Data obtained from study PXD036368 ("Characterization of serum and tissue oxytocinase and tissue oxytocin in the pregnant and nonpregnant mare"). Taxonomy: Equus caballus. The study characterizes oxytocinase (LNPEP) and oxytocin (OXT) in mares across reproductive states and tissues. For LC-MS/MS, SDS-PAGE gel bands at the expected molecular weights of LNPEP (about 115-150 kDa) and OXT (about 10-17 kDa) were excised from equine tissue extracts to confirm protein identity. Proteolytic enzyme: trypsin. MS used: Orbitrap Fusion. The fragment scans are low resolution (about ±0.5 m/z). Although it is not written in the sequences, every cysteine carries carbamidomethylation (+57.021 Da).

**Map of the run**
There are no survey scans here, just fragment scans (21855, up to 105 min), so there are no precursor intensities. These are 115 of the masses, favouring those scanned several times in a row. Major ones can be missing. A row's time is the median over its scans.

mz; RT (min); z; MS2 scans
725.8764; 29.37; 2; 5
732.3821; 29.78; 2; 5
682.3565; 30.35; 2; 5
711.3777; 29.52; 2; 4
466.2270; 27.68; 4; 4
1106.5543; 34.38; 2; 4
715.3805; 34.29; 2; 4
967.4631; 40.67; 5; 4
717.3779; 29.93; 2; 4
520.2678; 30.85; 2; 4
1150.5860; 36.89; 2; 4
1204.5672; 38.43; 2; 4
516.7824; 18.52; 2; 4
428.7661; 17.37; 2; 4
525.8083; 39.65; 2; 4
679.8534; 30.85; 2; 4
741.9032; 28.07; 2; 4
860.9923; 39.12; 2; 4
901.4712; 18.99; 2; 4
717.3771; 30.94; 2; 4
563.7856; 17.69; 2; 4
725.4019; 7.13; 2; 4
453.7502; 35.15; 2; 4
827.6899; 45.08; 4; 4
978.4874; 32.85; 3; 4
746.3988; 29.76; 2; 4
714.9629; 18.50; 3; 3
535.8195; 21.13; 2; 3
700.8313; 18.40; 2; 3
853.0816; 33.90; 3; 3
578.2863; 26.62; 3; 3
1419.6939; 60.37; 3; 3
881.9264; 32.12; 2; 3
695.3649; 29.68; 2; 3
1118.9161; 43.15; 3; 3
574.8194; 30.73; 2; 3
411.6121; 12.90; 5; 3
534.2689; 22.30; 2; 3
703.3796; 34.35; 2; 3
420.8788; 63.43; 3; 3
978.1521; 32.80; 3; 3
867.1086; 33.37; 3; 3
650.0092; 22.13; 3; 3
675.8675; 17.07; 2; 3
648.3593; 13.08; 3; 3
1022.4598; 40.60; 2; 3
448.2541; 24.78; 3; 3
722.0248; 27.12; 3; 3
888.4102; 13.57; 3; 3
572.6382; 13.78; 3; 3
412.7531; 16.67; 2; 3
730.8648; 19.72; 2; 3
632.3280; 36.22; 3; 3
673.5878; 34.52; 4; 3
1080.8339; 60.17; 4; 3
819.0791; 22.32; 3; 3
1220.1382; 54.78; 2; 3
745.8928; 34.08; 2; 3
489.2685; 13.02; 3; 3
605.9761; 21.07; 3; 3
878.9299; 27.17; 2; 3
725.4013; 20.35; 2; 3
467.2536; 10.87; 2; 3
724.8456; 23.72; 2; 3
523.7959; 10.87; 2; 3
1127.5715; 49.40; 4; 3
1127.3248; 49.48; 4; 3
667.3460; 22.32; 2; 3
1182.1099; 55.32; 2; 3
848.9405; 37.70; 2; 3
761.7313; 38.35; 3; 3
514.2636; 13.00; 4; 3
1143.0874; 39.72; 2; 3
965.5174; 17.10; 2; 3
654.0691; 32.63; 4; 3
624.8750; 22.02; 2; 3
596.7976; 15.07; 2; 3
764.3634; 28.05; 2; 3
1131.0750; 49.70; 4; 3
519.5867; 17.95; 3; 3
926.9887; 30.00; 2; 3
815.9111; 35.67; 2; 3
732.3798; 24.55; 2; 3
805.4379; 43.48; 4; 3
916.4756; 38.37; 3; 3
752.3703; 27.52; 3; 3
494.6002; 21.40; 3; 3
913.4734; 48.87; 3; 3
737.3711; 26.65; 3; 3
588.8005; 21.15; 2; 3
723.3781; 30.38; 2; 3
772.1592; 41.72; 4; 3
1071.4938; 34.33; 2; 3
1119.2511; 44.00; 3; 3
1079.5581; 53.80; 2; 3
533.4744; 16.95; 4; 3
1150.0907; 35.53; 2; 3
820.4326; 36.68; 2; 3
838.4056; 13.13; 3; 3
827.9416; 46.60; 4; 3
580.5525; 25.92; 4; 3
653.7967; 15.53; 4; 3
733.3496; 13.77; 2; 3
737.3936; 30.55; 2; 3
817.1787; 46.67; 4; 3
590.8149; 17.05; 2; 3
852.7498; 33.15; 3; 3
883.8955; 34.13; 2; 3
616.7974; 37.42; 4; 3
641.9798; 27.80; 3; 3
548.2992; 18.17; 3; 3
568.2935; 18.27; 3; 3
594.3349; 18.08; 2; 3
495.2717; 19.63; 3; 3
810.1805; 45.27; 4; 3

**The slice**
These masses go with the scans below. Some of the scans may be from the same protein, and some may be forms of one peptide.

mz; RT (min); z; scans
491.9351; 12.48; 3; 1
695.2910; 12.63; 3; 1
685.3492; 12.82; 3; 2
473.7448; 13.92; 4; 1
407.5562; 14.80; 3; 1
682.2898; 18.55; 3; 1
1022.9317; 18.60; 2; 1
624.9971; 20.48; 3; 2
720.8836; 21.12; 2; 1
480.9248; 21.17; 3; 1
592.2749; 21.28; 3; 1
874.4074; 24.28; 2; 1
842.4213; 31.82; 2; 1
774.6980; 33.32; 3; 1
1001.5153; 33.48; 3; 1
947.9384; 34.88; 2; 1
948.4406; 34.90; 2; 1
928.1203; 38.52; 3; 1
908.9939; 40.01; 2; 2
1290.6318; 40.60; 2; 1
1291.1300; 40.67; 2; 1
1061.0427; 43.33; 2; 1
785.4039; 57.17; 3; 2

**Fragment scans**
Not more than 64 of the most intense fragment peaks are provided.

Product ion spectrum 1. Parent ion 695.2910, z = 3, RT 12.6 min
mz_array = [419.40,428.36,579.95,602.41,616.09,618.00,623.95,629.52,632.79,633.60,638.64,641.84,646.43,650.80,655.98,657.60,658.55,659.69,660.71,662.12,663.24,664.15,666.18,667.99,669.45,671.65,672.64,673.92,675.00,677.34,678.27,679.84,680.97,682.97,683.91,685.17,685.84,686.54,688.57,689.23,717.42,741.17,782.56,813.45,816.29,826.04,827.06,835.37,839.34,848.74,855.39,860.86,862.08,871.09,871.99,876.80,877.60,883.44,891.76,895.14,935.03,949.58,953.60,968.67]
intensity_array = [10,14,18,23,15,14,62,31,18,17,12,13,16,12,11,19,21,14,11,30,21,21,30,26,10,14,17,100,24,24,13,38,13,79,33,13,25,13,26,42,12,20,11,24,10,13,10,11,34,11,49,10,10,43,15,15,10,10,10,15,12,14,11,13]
Assignments: [(855.39, "y6"), (813.45, "y12++"), (871.09, "y13++ +D"), (935.03, "y14++ +K"), (623.95, "y14+++"), (662.12, "y15+++ +D")]
Match: VDKDCAYCTDEM(ox)FKER at M+1 - high
Source protein: Integrin beta (ITGB4, A0A9L0RKR0)

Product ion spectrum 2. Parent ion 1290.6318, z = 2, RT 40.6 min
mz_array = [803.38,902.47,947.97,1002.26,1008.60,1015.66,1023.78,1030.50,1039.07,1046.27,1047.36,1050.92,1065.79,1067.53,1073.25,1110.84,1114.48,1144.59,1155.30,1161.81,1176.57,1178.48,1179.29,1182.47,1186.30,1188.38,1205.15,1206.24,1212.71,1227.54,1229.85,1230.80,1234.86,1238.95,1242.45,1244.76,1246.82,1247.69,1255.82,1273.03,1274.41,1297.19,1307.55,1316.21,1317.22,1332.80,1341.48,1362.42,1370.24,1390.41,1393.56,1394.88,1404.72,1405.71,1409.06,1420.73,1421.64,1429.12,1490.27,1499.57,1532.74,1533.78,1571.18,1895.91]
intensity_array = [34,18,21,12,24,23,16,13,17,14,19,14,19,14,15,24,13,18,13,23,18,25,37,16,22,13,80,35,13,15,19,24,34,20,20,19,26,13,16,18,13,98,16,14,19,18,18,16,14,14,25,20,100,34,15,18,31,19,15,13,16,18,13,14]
Assignments: [(803.38, "y8"), (1015.66, "y10 +LV"), (1178.48, "y11 +Y"), (1307.55, "y12 +E"), (1404.72, "y13 +P"), (1532.74, "y14 +Q"), (1895.91, "y17 +SFE"), (1176.57, "b11"), (1030.50, "b10-H2O"), (902.47, "y9 or b9-NH3"), (1405.71, "y13 iso1"), (1533.78, "y14 iso1")]
Match: EQASGIVSFEQPEYLVSGGEQVAR - fairly high
Source protein: Integrin beta (ITGB4, A0A9L0RKR0)

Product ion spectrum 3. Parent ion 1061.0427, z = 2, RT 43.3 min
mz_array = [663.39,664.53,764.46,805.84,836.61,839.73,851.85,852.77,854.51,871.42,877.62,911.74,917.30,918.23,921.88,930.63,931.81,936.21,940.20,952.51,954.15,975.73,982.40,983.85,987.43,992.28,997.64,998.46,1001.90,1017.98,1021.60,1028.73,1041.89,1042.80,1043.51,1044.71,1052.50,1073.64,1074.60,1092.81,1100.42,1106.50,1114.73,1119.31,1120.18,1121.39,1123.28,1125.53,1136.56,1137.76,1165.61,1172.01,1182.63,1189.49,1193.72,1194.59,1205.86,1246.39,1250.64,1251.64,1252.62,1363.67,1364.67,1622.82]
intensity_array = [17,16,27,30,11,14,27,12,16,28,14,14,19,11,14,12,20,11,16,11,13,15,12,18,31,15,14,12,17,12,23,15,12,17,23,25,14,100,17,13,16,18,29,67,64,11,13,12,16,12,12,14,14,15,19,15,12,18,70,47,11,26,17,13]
Assignments: [(663.39, "y6"), (764.46, "y7 +T"), (877.62, "y8 +L"), (1021.60, "y10 +GS"), (1136.56, "y11 +D"), (1193.72, "y12 +G"), (1250.64, "y13 +G"), (1363.67, "y14 +I"), (1622.82, "y16 +CV"), (871.42, "b8"), (854.51, "b8-NH3"), (1137.76, "y11 iso1"), (1194.59, "y12 iso1"), (1251.64, "y13 iso1"), (1364.67, "y14 iso1")]
Match: GITNLCVIGGDGSLTGANVFR - high
Source protein: ATP-dependent 6-phosphofructokinase (PFKL, F7AMM0)

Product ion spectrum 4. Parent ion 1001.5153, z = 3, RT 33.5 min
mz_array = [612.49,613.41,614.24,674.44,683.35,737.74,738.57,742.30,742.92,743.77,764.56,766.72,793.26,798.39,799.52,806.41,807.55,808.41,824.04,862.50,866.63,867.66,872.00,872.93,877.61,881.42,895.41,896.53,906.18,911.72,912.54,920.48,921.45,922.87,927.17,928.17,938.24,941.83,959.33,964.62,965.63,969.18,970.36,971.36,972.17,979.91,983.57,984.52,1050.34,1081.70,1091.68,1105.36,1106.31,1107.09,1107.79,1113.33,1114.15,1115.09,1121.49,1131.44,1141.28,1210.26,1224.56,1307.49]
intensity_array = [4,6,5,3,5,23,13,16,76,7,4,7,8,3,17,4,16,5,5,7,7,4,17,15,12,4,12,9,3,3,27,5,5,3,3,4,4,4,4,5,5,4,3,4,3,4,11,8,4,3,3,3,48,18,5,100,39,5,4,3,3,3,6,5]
Assignments: no assignments
Match: no confident match

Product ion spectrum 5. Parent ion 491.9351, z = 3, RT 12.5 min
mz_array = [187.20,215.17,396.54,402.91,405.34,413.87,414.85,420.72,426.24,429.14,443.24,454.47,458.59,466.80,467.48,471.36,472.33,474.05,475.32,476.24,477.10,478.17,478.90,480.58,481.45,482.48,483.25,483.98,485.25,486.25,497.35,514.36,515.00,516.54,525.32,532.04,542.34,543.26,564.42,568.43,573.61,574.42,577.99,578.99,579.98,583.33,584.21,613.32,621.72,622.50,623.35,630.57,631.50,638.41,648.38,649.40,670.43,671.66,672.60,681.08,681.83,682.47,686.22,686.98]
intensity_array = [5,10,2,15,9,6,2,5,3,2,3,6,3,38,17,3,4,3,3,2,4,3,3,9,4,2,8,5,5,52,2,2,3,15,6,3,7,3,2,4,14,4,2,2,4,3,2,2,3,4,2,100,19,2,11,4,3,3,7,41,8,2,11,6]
Assignments: [(648.38, "y6"), (402.91, "y7++ +R"), (466.80, "y8++ +Q"), (516.54, "y9++ +V"), (573.61, "y10++ +N"), (630.57, "y11++ +N"), (681.08, "y12++ +T"), (215.17, "b2 +IT"), (443.24, "b4 +NN"), (542.34, "b5 +V"), (670.43, "b6 +Q"), (187.20, "a2"), (486.25, "precursor-H2O+++"), (543.26, "b5 iso1"), (649.40, "y6 iso1")]
Match: ITNNVQRPGFATR - high
Source protein: Integrin beta (ITGB4, A0A9L0RKR0)

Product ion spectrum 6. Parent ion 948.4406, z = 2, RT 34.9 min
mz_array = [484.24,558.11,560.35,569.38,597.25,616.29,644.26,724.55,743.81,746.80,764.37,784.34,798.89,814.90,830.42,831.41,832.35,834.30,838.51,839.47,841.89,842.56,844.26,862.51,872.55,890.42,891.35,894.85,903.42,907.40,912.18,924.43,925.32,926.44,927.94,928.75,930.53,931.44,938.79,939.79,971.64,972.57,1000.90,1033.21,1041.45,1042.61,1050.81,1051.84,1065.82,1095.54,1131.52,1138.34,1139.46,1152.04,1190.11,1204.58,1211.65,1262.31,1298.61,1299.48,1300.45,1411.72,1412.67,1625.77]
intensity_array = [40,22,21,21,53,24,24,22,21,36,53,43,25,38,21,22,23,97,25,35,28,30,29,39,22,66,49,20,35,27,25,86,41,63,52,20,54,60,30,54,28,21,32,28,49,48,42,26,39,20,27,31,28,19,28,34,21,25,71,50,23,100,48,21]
Assignments: [(764.37, "y6"), (924.43, "y7 +C"), (1138.34, "y9 +DV"), (1298.61, "y10 +C"), (1411.72, "y11 +I"), (784.34, "y13++ +GV"), (834.30, "y14++ +V"), (484.24, "b5"), (597.25, "b6 +I"), (872.55, "b8 +CD"), (971.64, "b9 +V"), (1131.52, "b10 +C"), (907.40, "y7-NH3"), (569.38, "a6"), (938.79, "precursor-H2O++"), (939.79, "precursor-NH3++"), (925.32, "y7 iso1"), (972.57, "b9 iso1"), (1139.46, "y9 iso1"), (1299.48, "y10 iso1"), (1412.67, "y11 iso1")]
Match: IDVGVICDVCSCELQK at M+1 - high
Source protein: Integrin beta (ITGB4, A0A9L0RKR0)

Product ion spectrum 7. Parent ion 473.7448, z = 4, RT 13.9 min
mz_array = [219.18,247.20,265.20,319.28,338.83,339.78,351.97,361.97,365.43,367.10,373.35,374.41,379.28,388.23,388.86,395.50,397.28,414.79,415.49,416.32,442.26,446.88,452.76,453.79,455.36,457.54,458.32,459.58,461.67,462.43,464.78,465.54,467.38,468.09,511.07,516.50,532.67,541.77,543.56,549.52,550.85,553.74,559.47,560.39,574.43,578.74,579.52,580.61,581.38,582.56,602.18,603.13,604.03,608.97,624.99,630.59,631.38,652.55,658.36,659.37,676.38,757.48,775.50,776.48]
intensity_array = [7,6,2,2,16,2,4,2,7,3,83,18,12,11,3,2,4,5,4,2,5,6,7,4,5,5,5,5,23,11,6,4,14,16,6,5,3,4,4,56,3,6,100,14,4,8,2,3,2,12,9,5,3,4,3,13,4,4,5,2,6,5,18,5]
Assignments: [(373.35, "y3 +PEK"), (559.47, "y9++"), (549.52, "y14+++"), (582.56, "y15+++ +V"), (247.20, "b2 +FV"), (775.50, "b7"), (388.23, "b7++"), (219.18, "a2"), (338.83, "b6++ or y5++"), (374.41, "y3 iso1"), (776.48, "b7 iso1")]
Match: FVDKVSVPQTDM(ox)RPEK - high
Source protein: Integrin beta (ITGB4, A0A9L0RKR0)

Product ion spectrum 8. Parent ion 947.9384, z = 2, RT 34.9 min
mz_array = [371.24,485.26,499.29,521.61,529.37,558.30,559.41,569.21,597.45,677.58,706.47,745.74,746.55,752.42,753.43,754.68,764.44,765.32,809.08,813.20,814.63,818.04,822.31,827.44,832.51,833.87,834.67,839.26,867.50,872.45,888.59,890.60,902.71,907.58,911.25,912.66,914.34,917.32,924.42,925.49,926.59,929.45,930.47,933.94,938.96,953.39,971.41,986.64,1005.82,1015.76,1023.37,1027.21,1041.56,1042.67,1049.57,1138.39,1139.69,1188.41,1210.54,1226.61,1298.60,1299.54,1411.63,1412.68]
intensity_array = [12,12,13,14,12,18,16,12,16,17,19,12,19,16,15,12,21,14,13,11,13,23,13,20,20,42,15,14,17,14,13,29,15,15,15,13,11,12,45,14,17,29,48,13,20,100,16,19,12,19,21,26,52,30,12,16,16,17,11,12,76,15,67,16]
Assignments: [(764.44, "y6"), (924.42, "y7 +C"), (1023.37, "y8 +V"), (1138.39, "y9 +D"), (1298.60, "y10 +C"), (1411.63, "y11 +I"), (706.47, "y11++"), (833.87, "y14++ +VGV"), (597.45, "b6"), (872.45, "b8 +CD"), (971.41, "b9 +V"), (371.24, "y3-NH3"), (499.29, "y4-H2O"), (938.96, "precursor-H2O++"), (925.49, "y7 iso1"), (1299.54, "y10 iso1"), (1412.68, "y11 iso1")]
Match: IDVGVICDVCSCELQK - high
Source protein: Integrin beta (ITGB4, A0A9L0RKR0)

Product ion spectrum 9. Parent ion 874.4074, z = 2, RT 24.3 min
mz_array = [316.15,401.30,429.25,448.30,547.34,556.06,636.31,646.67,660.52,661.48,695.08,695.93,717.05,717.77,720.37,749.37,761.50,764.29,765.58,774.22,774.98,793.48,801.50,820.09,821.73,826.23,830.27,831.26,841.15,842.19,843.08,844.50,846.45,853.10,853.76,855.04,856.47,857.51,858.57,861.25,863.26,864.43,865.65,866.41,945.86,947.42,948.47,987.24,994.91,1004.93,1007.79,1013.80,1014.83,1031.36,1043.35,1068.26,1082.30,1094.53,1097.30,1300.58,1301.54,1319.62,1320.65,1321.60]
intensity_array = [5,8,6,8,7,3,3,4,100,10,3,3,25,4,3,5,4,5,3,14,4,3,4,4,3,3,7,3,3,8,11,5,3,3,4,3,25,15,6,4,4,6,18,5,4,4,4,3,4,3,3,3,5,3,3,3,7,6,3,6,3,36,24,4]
Assignments: [(448.30, "y4"), (547.34, "y5 +V"), (947.42, "y9"), (1094.53, "y10 +M(ox)"), (1319.62, "y12 +PQ"), (660.52, "y12++"), (717.05, "y13++ +L"), (774.22, "y14++ +D"), (316.15, "b3 +AED"), (429.25, "b4 +L"), (801.50, "b7 +PQM(ox)"), (1031.36, "b9 +DD"), (1300.58, "b12 +AVV"), (636.31, "b6-H2O"), (401.30, "a4"), (865.65, "precursor-H2O++"), (1320.65, "y12 iso1")]
Match: AEDLPQM(ox)DDAVVDSVK - high
Source protein: Dysferlin (DYSF, A0A9L0R8C2)

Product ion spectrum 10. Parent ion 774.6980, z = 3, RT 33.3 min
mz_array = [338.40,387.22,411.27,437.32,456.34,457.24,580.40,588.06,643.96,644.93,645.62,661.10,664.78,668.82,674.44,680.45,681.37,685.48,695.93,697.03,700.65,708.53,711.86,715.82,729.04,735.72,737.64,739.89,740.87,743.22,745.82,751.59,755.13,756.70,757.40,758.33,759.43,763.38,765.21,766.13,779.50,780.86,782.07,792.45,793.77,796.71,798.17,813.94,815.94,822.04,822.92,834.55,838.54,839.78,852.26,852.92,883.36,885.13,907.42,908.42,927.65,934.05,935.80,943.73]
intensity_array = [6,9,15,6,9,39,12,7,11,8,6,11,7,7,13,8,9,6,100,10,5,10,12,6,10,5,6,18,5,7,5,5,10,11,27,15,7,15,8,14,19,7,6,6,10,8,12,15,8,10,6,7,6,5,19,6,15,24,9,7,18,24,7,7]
Assignments: [(437.32, "y3 +VYR"), (680.45, "y5 +NE"), (907.42, "y7 +NL"), (643.96, "b10++"), (708.53, "b11++ +E"), (765.21, "b12++ +N"), (822.04, "b13++ +L")]
Match: ECNQLRQEVEENLNEVYR - fairly high
Source protein: Integrin beta (ITGB4, A0A9L0RKR0)

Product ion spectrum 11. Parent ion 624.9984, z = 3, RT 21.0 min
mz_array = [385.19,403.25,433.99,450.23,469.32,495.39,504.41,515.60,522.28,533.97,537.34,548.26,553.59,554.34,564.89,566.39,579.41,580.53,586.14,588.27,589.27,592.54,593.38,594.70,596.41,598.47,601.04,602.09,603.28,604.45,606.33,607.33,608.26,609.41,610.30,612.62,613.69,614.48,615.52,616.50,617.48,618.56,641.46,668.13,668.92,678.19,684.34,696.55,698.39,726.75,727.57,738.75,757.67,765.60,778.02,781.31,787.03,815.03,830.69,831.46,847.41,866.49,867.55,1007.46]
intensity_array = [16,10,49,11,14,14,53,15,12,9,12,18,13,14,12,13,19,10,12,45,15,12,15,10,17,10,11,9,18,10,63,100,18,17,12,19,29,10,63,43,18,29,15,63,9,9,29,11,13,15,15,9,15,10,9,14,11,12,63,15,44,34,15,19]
Assignments: [(641.46, "y6"), (698.39, "y7 +G"), (866.49, "y9 +PA"), (433.99, "y9++"), (533.97, "y11++ +EA"), (1007.46, "b10"), (504.41, "b10++"), (588.27, "b12++ +PA"), (867.55, "y9 iso1")]
Match: LTHGDSPVEAPAGPLGQVK - fairly high
Source protein: Extended synaptotagmin-1 (ESYT1, A0A9L0S221)

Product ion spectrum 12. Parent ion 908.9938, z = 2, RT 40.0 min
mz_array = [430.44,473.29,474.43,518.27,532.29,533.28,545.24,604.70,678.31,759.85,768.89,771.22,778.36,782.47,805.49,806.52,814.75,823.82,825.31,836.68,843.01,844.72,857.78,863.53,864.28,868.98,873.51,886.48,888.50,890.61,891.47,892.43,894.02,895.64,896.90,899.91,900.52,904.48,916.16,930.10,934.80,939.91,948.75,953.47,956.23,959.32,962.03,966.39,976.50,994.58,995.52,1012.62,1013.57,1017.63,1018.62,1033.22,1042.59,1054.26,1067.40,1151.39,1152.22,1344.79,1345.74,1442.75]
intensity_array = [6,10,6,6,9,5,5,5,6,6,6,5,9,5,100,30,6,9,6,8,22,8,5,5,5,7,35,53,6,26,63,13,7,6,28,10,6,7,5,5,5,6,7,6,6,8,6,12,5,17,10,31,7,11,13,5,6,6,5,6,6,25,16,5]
Assignments: [(545.24, "y5"), (805.49, "y7 +PY"), (904.48, "y8 +V"), (1017.63, "y9 +L"), (1344.79, "y12 +PTE"), (473.29, "b5"), (1012.62, "b10"), (1442.75, "b14"), (782.47, "b8-H2O"), (994.58, "b10-H2O"), (899.91, "precursor-H2O++"), (806.52, "y7 iso1"), (1013.57, "b10 iso1"), (1345.74, "y12 iso1")]
Match: VASTNPTELVPYGLSLR - fairly high
Source protein: Integrin beta (ITGB4, A0A9L0RKR0)

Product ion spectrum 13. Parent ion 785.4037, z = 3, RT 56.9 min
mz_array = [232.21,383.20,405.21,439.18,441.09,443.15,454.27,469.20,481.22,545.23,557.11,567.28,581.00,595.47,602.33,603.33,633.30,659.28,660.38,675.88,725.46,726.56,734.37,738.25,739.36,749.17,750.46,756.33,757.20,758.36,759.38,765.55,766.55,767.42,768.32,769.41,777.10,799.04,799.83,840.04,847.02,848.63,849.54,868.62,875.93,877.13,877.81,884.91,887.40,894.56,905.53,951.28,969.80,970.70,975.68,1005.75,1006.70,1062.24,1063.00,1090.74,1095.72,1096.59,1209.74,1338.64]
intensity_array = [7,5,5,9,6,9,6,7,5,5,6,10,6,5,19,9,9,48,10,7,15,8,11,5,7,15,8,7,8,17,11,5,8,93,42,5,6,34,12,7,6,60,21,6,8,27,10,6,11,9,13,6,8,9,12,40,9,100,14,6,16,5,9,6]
Assignments: no assignments
Match: none found

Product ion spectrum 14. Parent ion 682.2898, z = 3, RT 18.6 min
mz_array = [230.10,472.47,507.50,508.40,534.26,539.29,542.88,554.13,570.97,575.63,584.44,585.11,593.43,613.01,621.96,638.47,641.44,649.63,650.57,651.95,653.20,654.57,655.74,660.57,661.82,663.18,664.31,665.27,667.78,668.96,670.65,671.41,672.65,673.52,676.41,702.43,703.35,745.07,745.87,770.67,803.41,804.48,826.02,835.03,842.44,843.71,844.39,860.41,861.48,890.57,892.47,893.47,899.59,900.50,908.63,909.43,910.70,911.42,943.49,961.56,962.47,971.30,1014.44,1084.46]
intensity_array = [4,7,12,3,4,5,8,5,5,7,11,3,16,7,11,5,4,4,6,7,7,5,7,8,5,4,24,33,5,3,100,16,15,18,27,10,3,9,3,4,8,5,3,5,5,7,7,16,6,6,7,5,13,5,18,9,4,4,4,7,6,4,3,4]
Assignments: [(539.29, "y4"), (702.43, "y5 +Y"), (803.41, "y6 +T"), (860.41, "y7 +G"), (961.56, "y8 +T"), (908.63, "y15++"), (230.10, "b2 +ND"), (507.50, "b8++"), (1084.46, "b9 +A"), (542.88, "b9++"), (593.43, "b10++ +T"), (842.44, "y7-H2O"), (899.59, "y15-H2O++"), (584.44, "b10-H2O++"), (745.07, "b13-H2O++"), (621.96, "b11++ or y11-H2O++"), (676.41, "precursor-H2O+++"), (703.35, "y5 iso1"), (861.48, "y7 iso1")]
Match: NDEECHLDATGTYTQYK - high
Source protein: Integrin beta (ITGB4, A0A9L0RKR0)

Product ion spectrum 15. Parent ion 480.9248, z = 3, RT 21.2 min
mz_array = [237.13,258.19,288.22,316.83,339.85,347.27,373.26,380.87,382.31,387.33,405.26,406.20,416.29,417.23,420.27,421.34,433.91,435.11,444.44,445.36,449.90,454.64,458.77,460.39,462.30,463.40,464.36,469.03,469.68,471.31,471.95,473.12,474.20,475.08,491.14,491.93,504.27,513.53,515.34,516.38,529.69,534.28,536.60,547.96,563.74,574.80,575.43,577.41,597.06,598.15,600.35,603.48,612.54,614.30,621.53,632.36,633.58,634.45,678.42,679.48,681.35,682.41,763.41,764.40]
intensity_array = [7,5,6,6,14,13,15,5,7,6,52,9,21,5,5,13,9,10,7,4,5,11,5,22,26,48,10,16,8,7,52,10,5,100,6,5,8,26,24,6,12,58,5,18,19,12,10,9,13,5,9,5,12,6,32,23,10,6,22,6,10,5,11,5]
Assignments: [(288.22, "y2 +LR"), (416.29, "y3 +Q"), (515.34, "y4 +V"), (678.42, "y5 +Y"), (339.85, "y5++"), (421.34, "y6++ +Y"), (471.95, "y7++ +T"), (614.30, "y10++ +EVG"), (600.35, "b6"), (763.41, "b7 +Y"), (382.31, "b7++"), (513.53, "b9++ +YV"), (577.41, "b10++ +Q"), (475.08, "precursor-H2O+++"), (417.23, "y3 iso1"), (516.38, "y4 iso1"), (679.48, "y5 iso1"), (764.40, "b7 iso1")]
Match: RGEVGTYYVQLR - high
Source protein: Integrin beta (ITGB4, A0A9L0RKR0)

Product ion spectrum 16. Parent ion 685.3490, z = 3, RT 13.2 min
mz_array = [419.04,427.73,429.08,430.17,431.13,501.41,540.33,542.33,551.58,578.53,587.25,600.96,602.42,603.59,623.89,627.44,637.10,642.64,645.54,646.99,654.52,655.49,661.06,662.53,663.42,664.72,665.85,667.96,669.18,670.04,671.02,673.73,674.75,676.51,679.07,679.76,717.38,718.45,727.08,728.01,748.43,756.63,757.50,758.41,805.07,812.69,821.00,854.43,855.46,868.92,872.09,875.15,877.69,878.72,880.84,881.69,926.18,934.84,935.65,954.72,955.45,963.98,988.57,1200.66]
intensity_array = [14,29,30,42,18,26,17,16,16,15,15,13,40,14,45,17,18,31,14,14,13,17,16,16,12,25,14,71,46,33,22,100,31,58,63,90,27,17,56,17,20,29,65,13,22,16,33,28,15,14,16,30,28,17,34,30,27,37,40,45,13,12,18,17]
Assignments: no assignments
Match: unidentified

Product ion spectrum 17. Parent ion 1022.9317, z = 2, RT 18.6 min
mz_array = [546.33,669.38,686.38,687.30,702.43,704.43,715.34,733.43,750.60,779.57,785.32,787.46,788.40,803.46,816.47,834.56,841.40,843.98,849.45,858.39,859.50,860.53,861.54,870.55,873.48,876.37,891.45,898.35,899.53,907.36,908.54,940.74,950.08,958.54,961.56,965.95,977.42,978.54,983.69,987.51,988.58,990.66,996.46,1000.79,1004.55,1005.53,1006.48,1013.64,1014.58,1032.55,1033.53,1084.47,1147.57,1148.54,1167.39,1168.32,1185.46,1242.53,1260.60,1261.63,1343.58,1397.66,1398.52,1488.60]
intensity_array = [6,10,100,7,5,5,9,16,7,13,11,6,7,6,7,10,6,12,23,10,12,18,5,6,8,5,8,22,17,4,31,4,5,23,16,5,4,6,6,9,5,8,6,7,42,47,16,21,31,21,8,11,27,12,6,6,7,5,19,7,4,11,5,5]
Same neutral mass as scan 14, in a different charge state and at about the same time. The peaks in common include that scan's b9, y5, y6, y7, y8 and y15++.
Assignments: [(702.43, "y5"), (803.46, "y6 +T"), (860.53, "y7 +G"), (961.56, "y8 +T"), (1032.55, "y9 +A"), (1147.57, "y10 +D"), (1260.60, "y11 +L"), (1397.66, "y12 +H"), (779.57, "y13++ +C"), (843.98, "y14++ +E"), (908.54, "y15++ +E"), (965.95, "y16++ +D"), (785.32, "b6"), (898.35, "b7 +L"), (1084.47, "b9 +DA"), (1185.46, "b10 +T"), (1242.53, "b11 +G"), (1343.58, "b12 +T"), (996.46, "b8-NH3"), (1488.60, "b13-H2O"), (870.55, "a7"), (861.54, "y7 iso1"), (1033.53, "y9 iso1"), (1148.54, "y10 iso1"), (1261.63, "y11 iso1"), (1398.52, "y12 iso1")]
Match: NDEECHLDATGTYTQYK - high
Source protein: Integrin beta (ITGB4, A0A9L0RKR0)

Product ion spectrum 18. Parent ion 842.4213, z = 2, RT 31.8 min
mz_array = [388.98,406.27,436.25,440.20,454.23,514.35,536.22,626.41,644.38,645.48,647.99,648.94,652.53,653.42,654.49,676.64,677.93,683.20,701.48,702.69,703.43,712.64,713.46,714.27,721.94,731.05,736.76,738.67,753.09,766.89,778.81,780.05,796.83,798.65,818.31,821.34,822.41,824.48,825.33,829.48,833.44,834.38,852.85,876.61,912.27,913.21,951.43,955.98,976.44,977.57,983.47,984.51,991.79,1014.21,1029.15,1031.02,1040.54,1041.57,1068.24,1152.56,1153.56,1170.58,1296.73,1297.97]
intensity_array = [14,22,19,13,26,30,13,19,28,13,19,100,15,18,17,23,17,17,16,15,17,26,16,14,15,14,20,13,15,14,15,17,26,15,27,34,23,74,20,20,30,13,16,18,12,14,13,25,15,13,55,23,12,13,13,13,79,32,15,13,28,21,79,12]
Assignments: [(514.35, "y4"), (829.48, "y7 +DEA"), (983.47, "y9 +PG"), (1040.54, "y10 +G"), (1153.56, "y11 +L"), (644.38, "b6"), (701.48, "b7 +G"), (1170.58, "b12"), (626.41, "b6-H2O"), (1152.56, "b12-H2O"), (833.44, "precursor-H2O++"), (645.48, "b6 iso1"), (984.51, "y9 iso1"), (1041.57, "y10 iso1")]
Match: ASLCVLGPGDEAPLER - high
Source protein: Dysferlin (DYSF, A0A9L0R8C2)

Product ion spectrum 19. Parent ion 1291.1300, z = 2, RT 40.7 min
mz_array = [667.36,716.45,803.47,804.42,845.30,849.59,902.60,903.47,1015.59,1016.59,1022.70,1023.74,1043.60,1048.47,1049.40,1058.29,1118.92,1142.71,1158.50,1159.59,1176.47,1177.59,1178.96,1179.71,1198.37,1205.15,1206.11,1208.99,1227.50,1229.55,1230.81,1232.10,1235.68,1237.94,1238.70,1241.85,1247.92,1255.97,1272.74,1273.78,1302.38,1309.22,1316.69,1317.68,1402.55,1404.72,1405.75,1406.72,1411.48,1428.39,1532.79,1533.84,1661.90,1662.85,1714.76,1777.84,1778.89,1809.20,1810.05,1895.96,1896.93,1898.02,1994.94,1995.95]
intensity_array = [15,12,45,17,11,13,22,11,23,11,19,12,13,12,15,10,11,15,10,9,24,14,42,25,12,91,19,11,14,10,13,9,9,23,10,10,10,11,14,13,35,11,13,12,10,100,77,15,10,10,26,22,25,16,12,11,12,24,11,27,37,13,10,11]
Assignments: [(716.45, "y7"), (803.47, "y8 +S"), (902.60, "y9 +V"), (1015.59, "y10 +L"), (1404.72, "y13 +PEY"), (1532.79, "y14 +Q"), (1661.90, "y15 +E"), (1895.96, "y17 +SF"), (1994.94, "y18 +V"), (1048.47, "b10"), (1176.47, "b11 +Q"), (1777.84, "b16"), (667.36, "b7-H2O"), (1158.50, "b11-H2O"), (804.42, "y8 iso1"), (903.47, "y9 iso1"), (1016.59, "y10 iso1"), (1177.59, "b11 iso1"), (1405.75, "y13 iso1"), (1533.84, "y14 iso1"), (1662.85, "y15 iso1"), (1778.89, "b16 iso1"), (1896.93, "y17 iso1"), (1995.95, "y18 iso1")]
Match: EQASGIVSFEQPEYLVSGGEQVAR at M+1 - fairly high
Source protein: Integrin beta (ITGB4, A0A9L0RKR0)

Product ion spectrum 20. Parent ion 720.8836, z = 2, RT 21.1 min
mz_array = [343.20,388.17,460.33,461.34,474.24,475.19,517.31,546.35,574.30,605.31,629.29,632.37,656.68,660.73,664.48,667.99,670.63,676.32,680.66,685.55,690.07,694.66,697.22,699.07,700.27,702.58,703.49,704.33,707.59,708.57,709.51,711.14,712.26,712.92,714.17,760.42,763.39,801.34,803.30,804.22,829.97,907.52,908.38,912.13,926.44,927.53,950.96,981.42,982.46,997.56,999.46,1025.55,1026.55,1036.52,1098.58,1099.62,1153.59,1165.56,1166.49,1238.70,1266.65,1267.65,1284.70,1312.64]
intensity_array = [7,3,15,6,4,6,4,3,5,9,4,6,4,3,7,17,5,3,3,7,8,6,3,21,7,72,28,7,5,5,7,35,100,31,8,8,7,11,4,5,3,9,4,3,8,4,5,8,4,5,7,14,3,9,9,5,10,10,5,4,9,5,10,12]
Assignments: [(999.46, "y8"), (1098.58, "y9 +V"), (1284.70, "y11 +GE"), (343.20, "b3 +RGE"), (763.39, "b7"), (926.44, "b8 +Y"), (1025.55, "b9 +V"), (1153.59, "b10 +Q"), (1266.65, "b11 +L"), (605.31, "y10-H2O++"), (997.56, "a9"), (1238.70, "a11"), (712.26, "precursor-H2O++"), (927.53, "b8 iso1"), (1026.55, "b9 iso1"), (1099.62, "y9 iso1")]
Match: RGEVGTYYVQLR - high
Source protein: Integrin beta (ITGB4, A0A9L0RKR0)

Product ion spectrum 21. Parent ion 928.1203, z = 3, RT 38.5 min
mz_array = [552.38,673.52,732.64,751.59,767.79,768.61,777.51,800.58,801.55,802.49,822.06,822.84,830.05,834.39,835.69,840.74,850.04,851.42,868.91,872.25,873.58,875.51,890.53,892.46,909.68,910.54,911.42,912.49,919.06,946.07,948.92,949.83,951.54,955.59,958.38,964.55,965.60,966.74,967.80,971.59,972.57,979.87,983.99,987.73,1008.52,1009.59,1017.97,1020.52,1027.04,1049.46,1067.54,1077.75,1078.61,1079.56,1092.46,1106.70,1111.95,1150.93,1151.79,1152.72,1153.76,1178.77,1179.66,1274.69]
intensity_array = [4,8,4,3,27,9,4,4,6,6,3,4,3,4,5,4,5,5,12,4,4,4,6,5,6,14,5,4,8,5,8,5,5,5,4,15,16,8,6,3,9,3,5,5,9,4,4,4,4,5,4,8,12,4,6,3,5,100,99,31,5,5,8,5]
Assignments: no assignments
Match: no reliable match

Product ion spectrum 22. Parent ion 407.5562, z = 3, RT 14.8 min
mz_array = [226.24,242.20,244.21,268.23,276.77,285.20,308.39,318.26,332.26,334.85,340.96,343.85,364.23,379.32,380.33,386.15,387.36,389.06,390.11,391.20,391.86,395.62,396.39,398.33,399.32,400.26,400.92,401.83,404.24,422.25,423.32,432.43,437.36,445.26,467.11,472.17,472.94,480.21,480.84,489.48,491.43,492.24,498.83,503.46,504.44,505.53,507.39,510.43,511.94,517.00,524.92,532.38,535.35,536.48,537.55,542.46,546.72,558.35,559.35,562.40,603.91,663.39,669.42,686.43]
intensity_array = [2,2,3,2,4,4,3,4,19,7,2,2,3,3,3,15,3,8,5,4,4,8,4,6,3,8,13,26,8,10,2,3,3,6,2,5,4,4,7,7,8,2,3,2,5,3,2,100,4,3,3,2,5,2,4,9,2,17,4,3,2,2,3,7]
Assignments: [(244.21, "y2 +PK"), (445.26, "y4 +SN"), (558.35, "y5 +L"), (686.43, "y6 +Q"), (542.46, "y9++ +FHI"), (285.20, "b2 +HF"), (422.25, "b3 +H"), (535.35, "b4 +I"), (663.39, "b5 +Q"), (332.26, "b5++"), (389.06, "b6++ +L"), (404.24, "b3-H2O"), (401.83, "precursor-H2O+++"), (423.32, "b3 iso1"), (559.35, "y5 iso1")]
Match: HFHIQLSNPK - high
Source protein: Integrin beta (ITGB4, A0A9L0RKR0)

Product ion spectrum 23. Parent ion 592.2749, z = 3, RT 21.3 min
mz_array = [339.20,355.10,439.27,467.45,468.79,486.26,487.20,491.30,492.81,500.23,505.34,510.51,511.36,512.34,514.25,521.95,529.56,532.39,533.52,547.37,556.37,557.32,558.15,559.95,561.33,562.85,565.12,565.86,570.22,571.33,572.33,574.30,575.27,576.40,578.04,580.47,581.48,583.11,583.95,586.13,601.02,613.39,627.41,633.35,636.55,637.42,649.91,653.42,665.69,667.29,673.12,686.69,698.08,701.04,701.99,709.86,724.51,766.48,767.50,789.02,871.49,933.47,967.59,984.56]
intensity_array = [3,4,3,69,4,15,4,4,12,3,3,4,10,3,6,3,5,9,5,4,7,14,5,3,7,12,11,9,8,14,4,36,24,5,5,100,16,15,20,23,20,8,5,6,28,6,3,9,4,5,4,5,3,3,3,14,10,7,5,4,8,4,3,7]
Assignments: [(532.39, "y4"), (633.35, "y5 +T"), (601.02, "y10++"), (636.55, "y11++ +A"), (709.86, "y12++ +M(ox)"), (766.48, "y13++ +L"), (511.36, "y13+++"), (339.20, "b3-H2O"), (486.26, "b4-H2O"), (562.85, "b10-H2O++"), (613.39, "b11-H2O++"), (557.32, "y9++ or b5-H2O")]
Match: ENLM(ox)ASDHLDTPM(ox)LR - high
Source protein: Integrin beta (ITGB4, A0A9L0RKR0)

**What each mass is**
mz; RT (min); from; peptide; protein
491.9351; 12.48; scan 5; ITNNVQRPGFATR; ITGB4
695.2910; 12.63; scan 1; VDKDCAYCTDEM(ox)FKER at M+1; ITGB4
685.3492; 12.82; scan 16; unlabelled; -
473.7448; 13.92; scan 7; FVDKVSVPQTDM(ox)RPEK; ITGB4
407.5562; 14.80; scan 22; HFHIQLSNPK; ITGB4
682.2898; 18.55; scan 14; NDEECHLDATGTYTQYK; ITGB4
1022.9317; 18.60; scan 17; NDEECHLDATGTYTQYK; ITGB4
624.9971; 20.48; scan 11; LTHGDSPVEAPAGPLGQVK; ESYT1
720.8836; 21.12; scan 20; RGEVGTYYVQLR; ITGB4
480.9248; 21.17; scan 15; RGEVGTYYVQLR; ITGB4
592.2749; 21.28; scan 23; ENLM(ox)ASDHLDTPM(ox)LR; ITGB4
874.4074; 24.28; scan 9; AEDLPQM(ox)DDAVVDSVK; DYSF
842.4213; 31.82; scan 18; ASLCVLGPGDEAPLER; DYSF
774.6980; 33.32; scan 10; ECNQLRQEVEENLNEVYR; ITGB4
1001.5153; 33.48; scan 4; unlabelled; -
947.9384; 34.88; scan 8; IDVGVICDVCSCELQK; ITGB4
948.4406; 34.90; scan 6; IDVGVICDVCSCELQK at M+1; ITGB4
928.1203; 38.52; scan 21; unlabelled; -
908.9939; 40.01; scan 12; VASTNPTELVPYGLSLR; ITGB4
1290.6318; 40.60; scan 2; EQASGIVSFEQPEYLVSGGEQVAR; ITGB4
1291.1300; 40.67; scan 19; EQASGIVSFEQPEYLVSGGEQVAR at M+1; ITGB4
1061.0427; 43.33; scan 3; GITNLCVIGGDGSLTGANVFR; PFKL
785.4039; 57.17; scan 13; unlabelled; -

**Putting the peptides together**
- Scans 1, 2, 5, 6, 7, 8, 10, 12, 14, 15, 17, 19, 20, 22 and 23: 11 peptides of Integrin beta (ITGB4, A0A9L0RKR0). These scans cover residues 44-59, 174-189, 284-300, 402-413, 447-462, 767-781, 795-824, 840-857, 987-1010 and 1079-1088 of its 1825 residues.
- Scans 9 and 18: 2 peptides of Dysferlin (DYSF, A0A9L0R8C2). These scans cover residues 626-641 and 675-690 of its 2388 residues.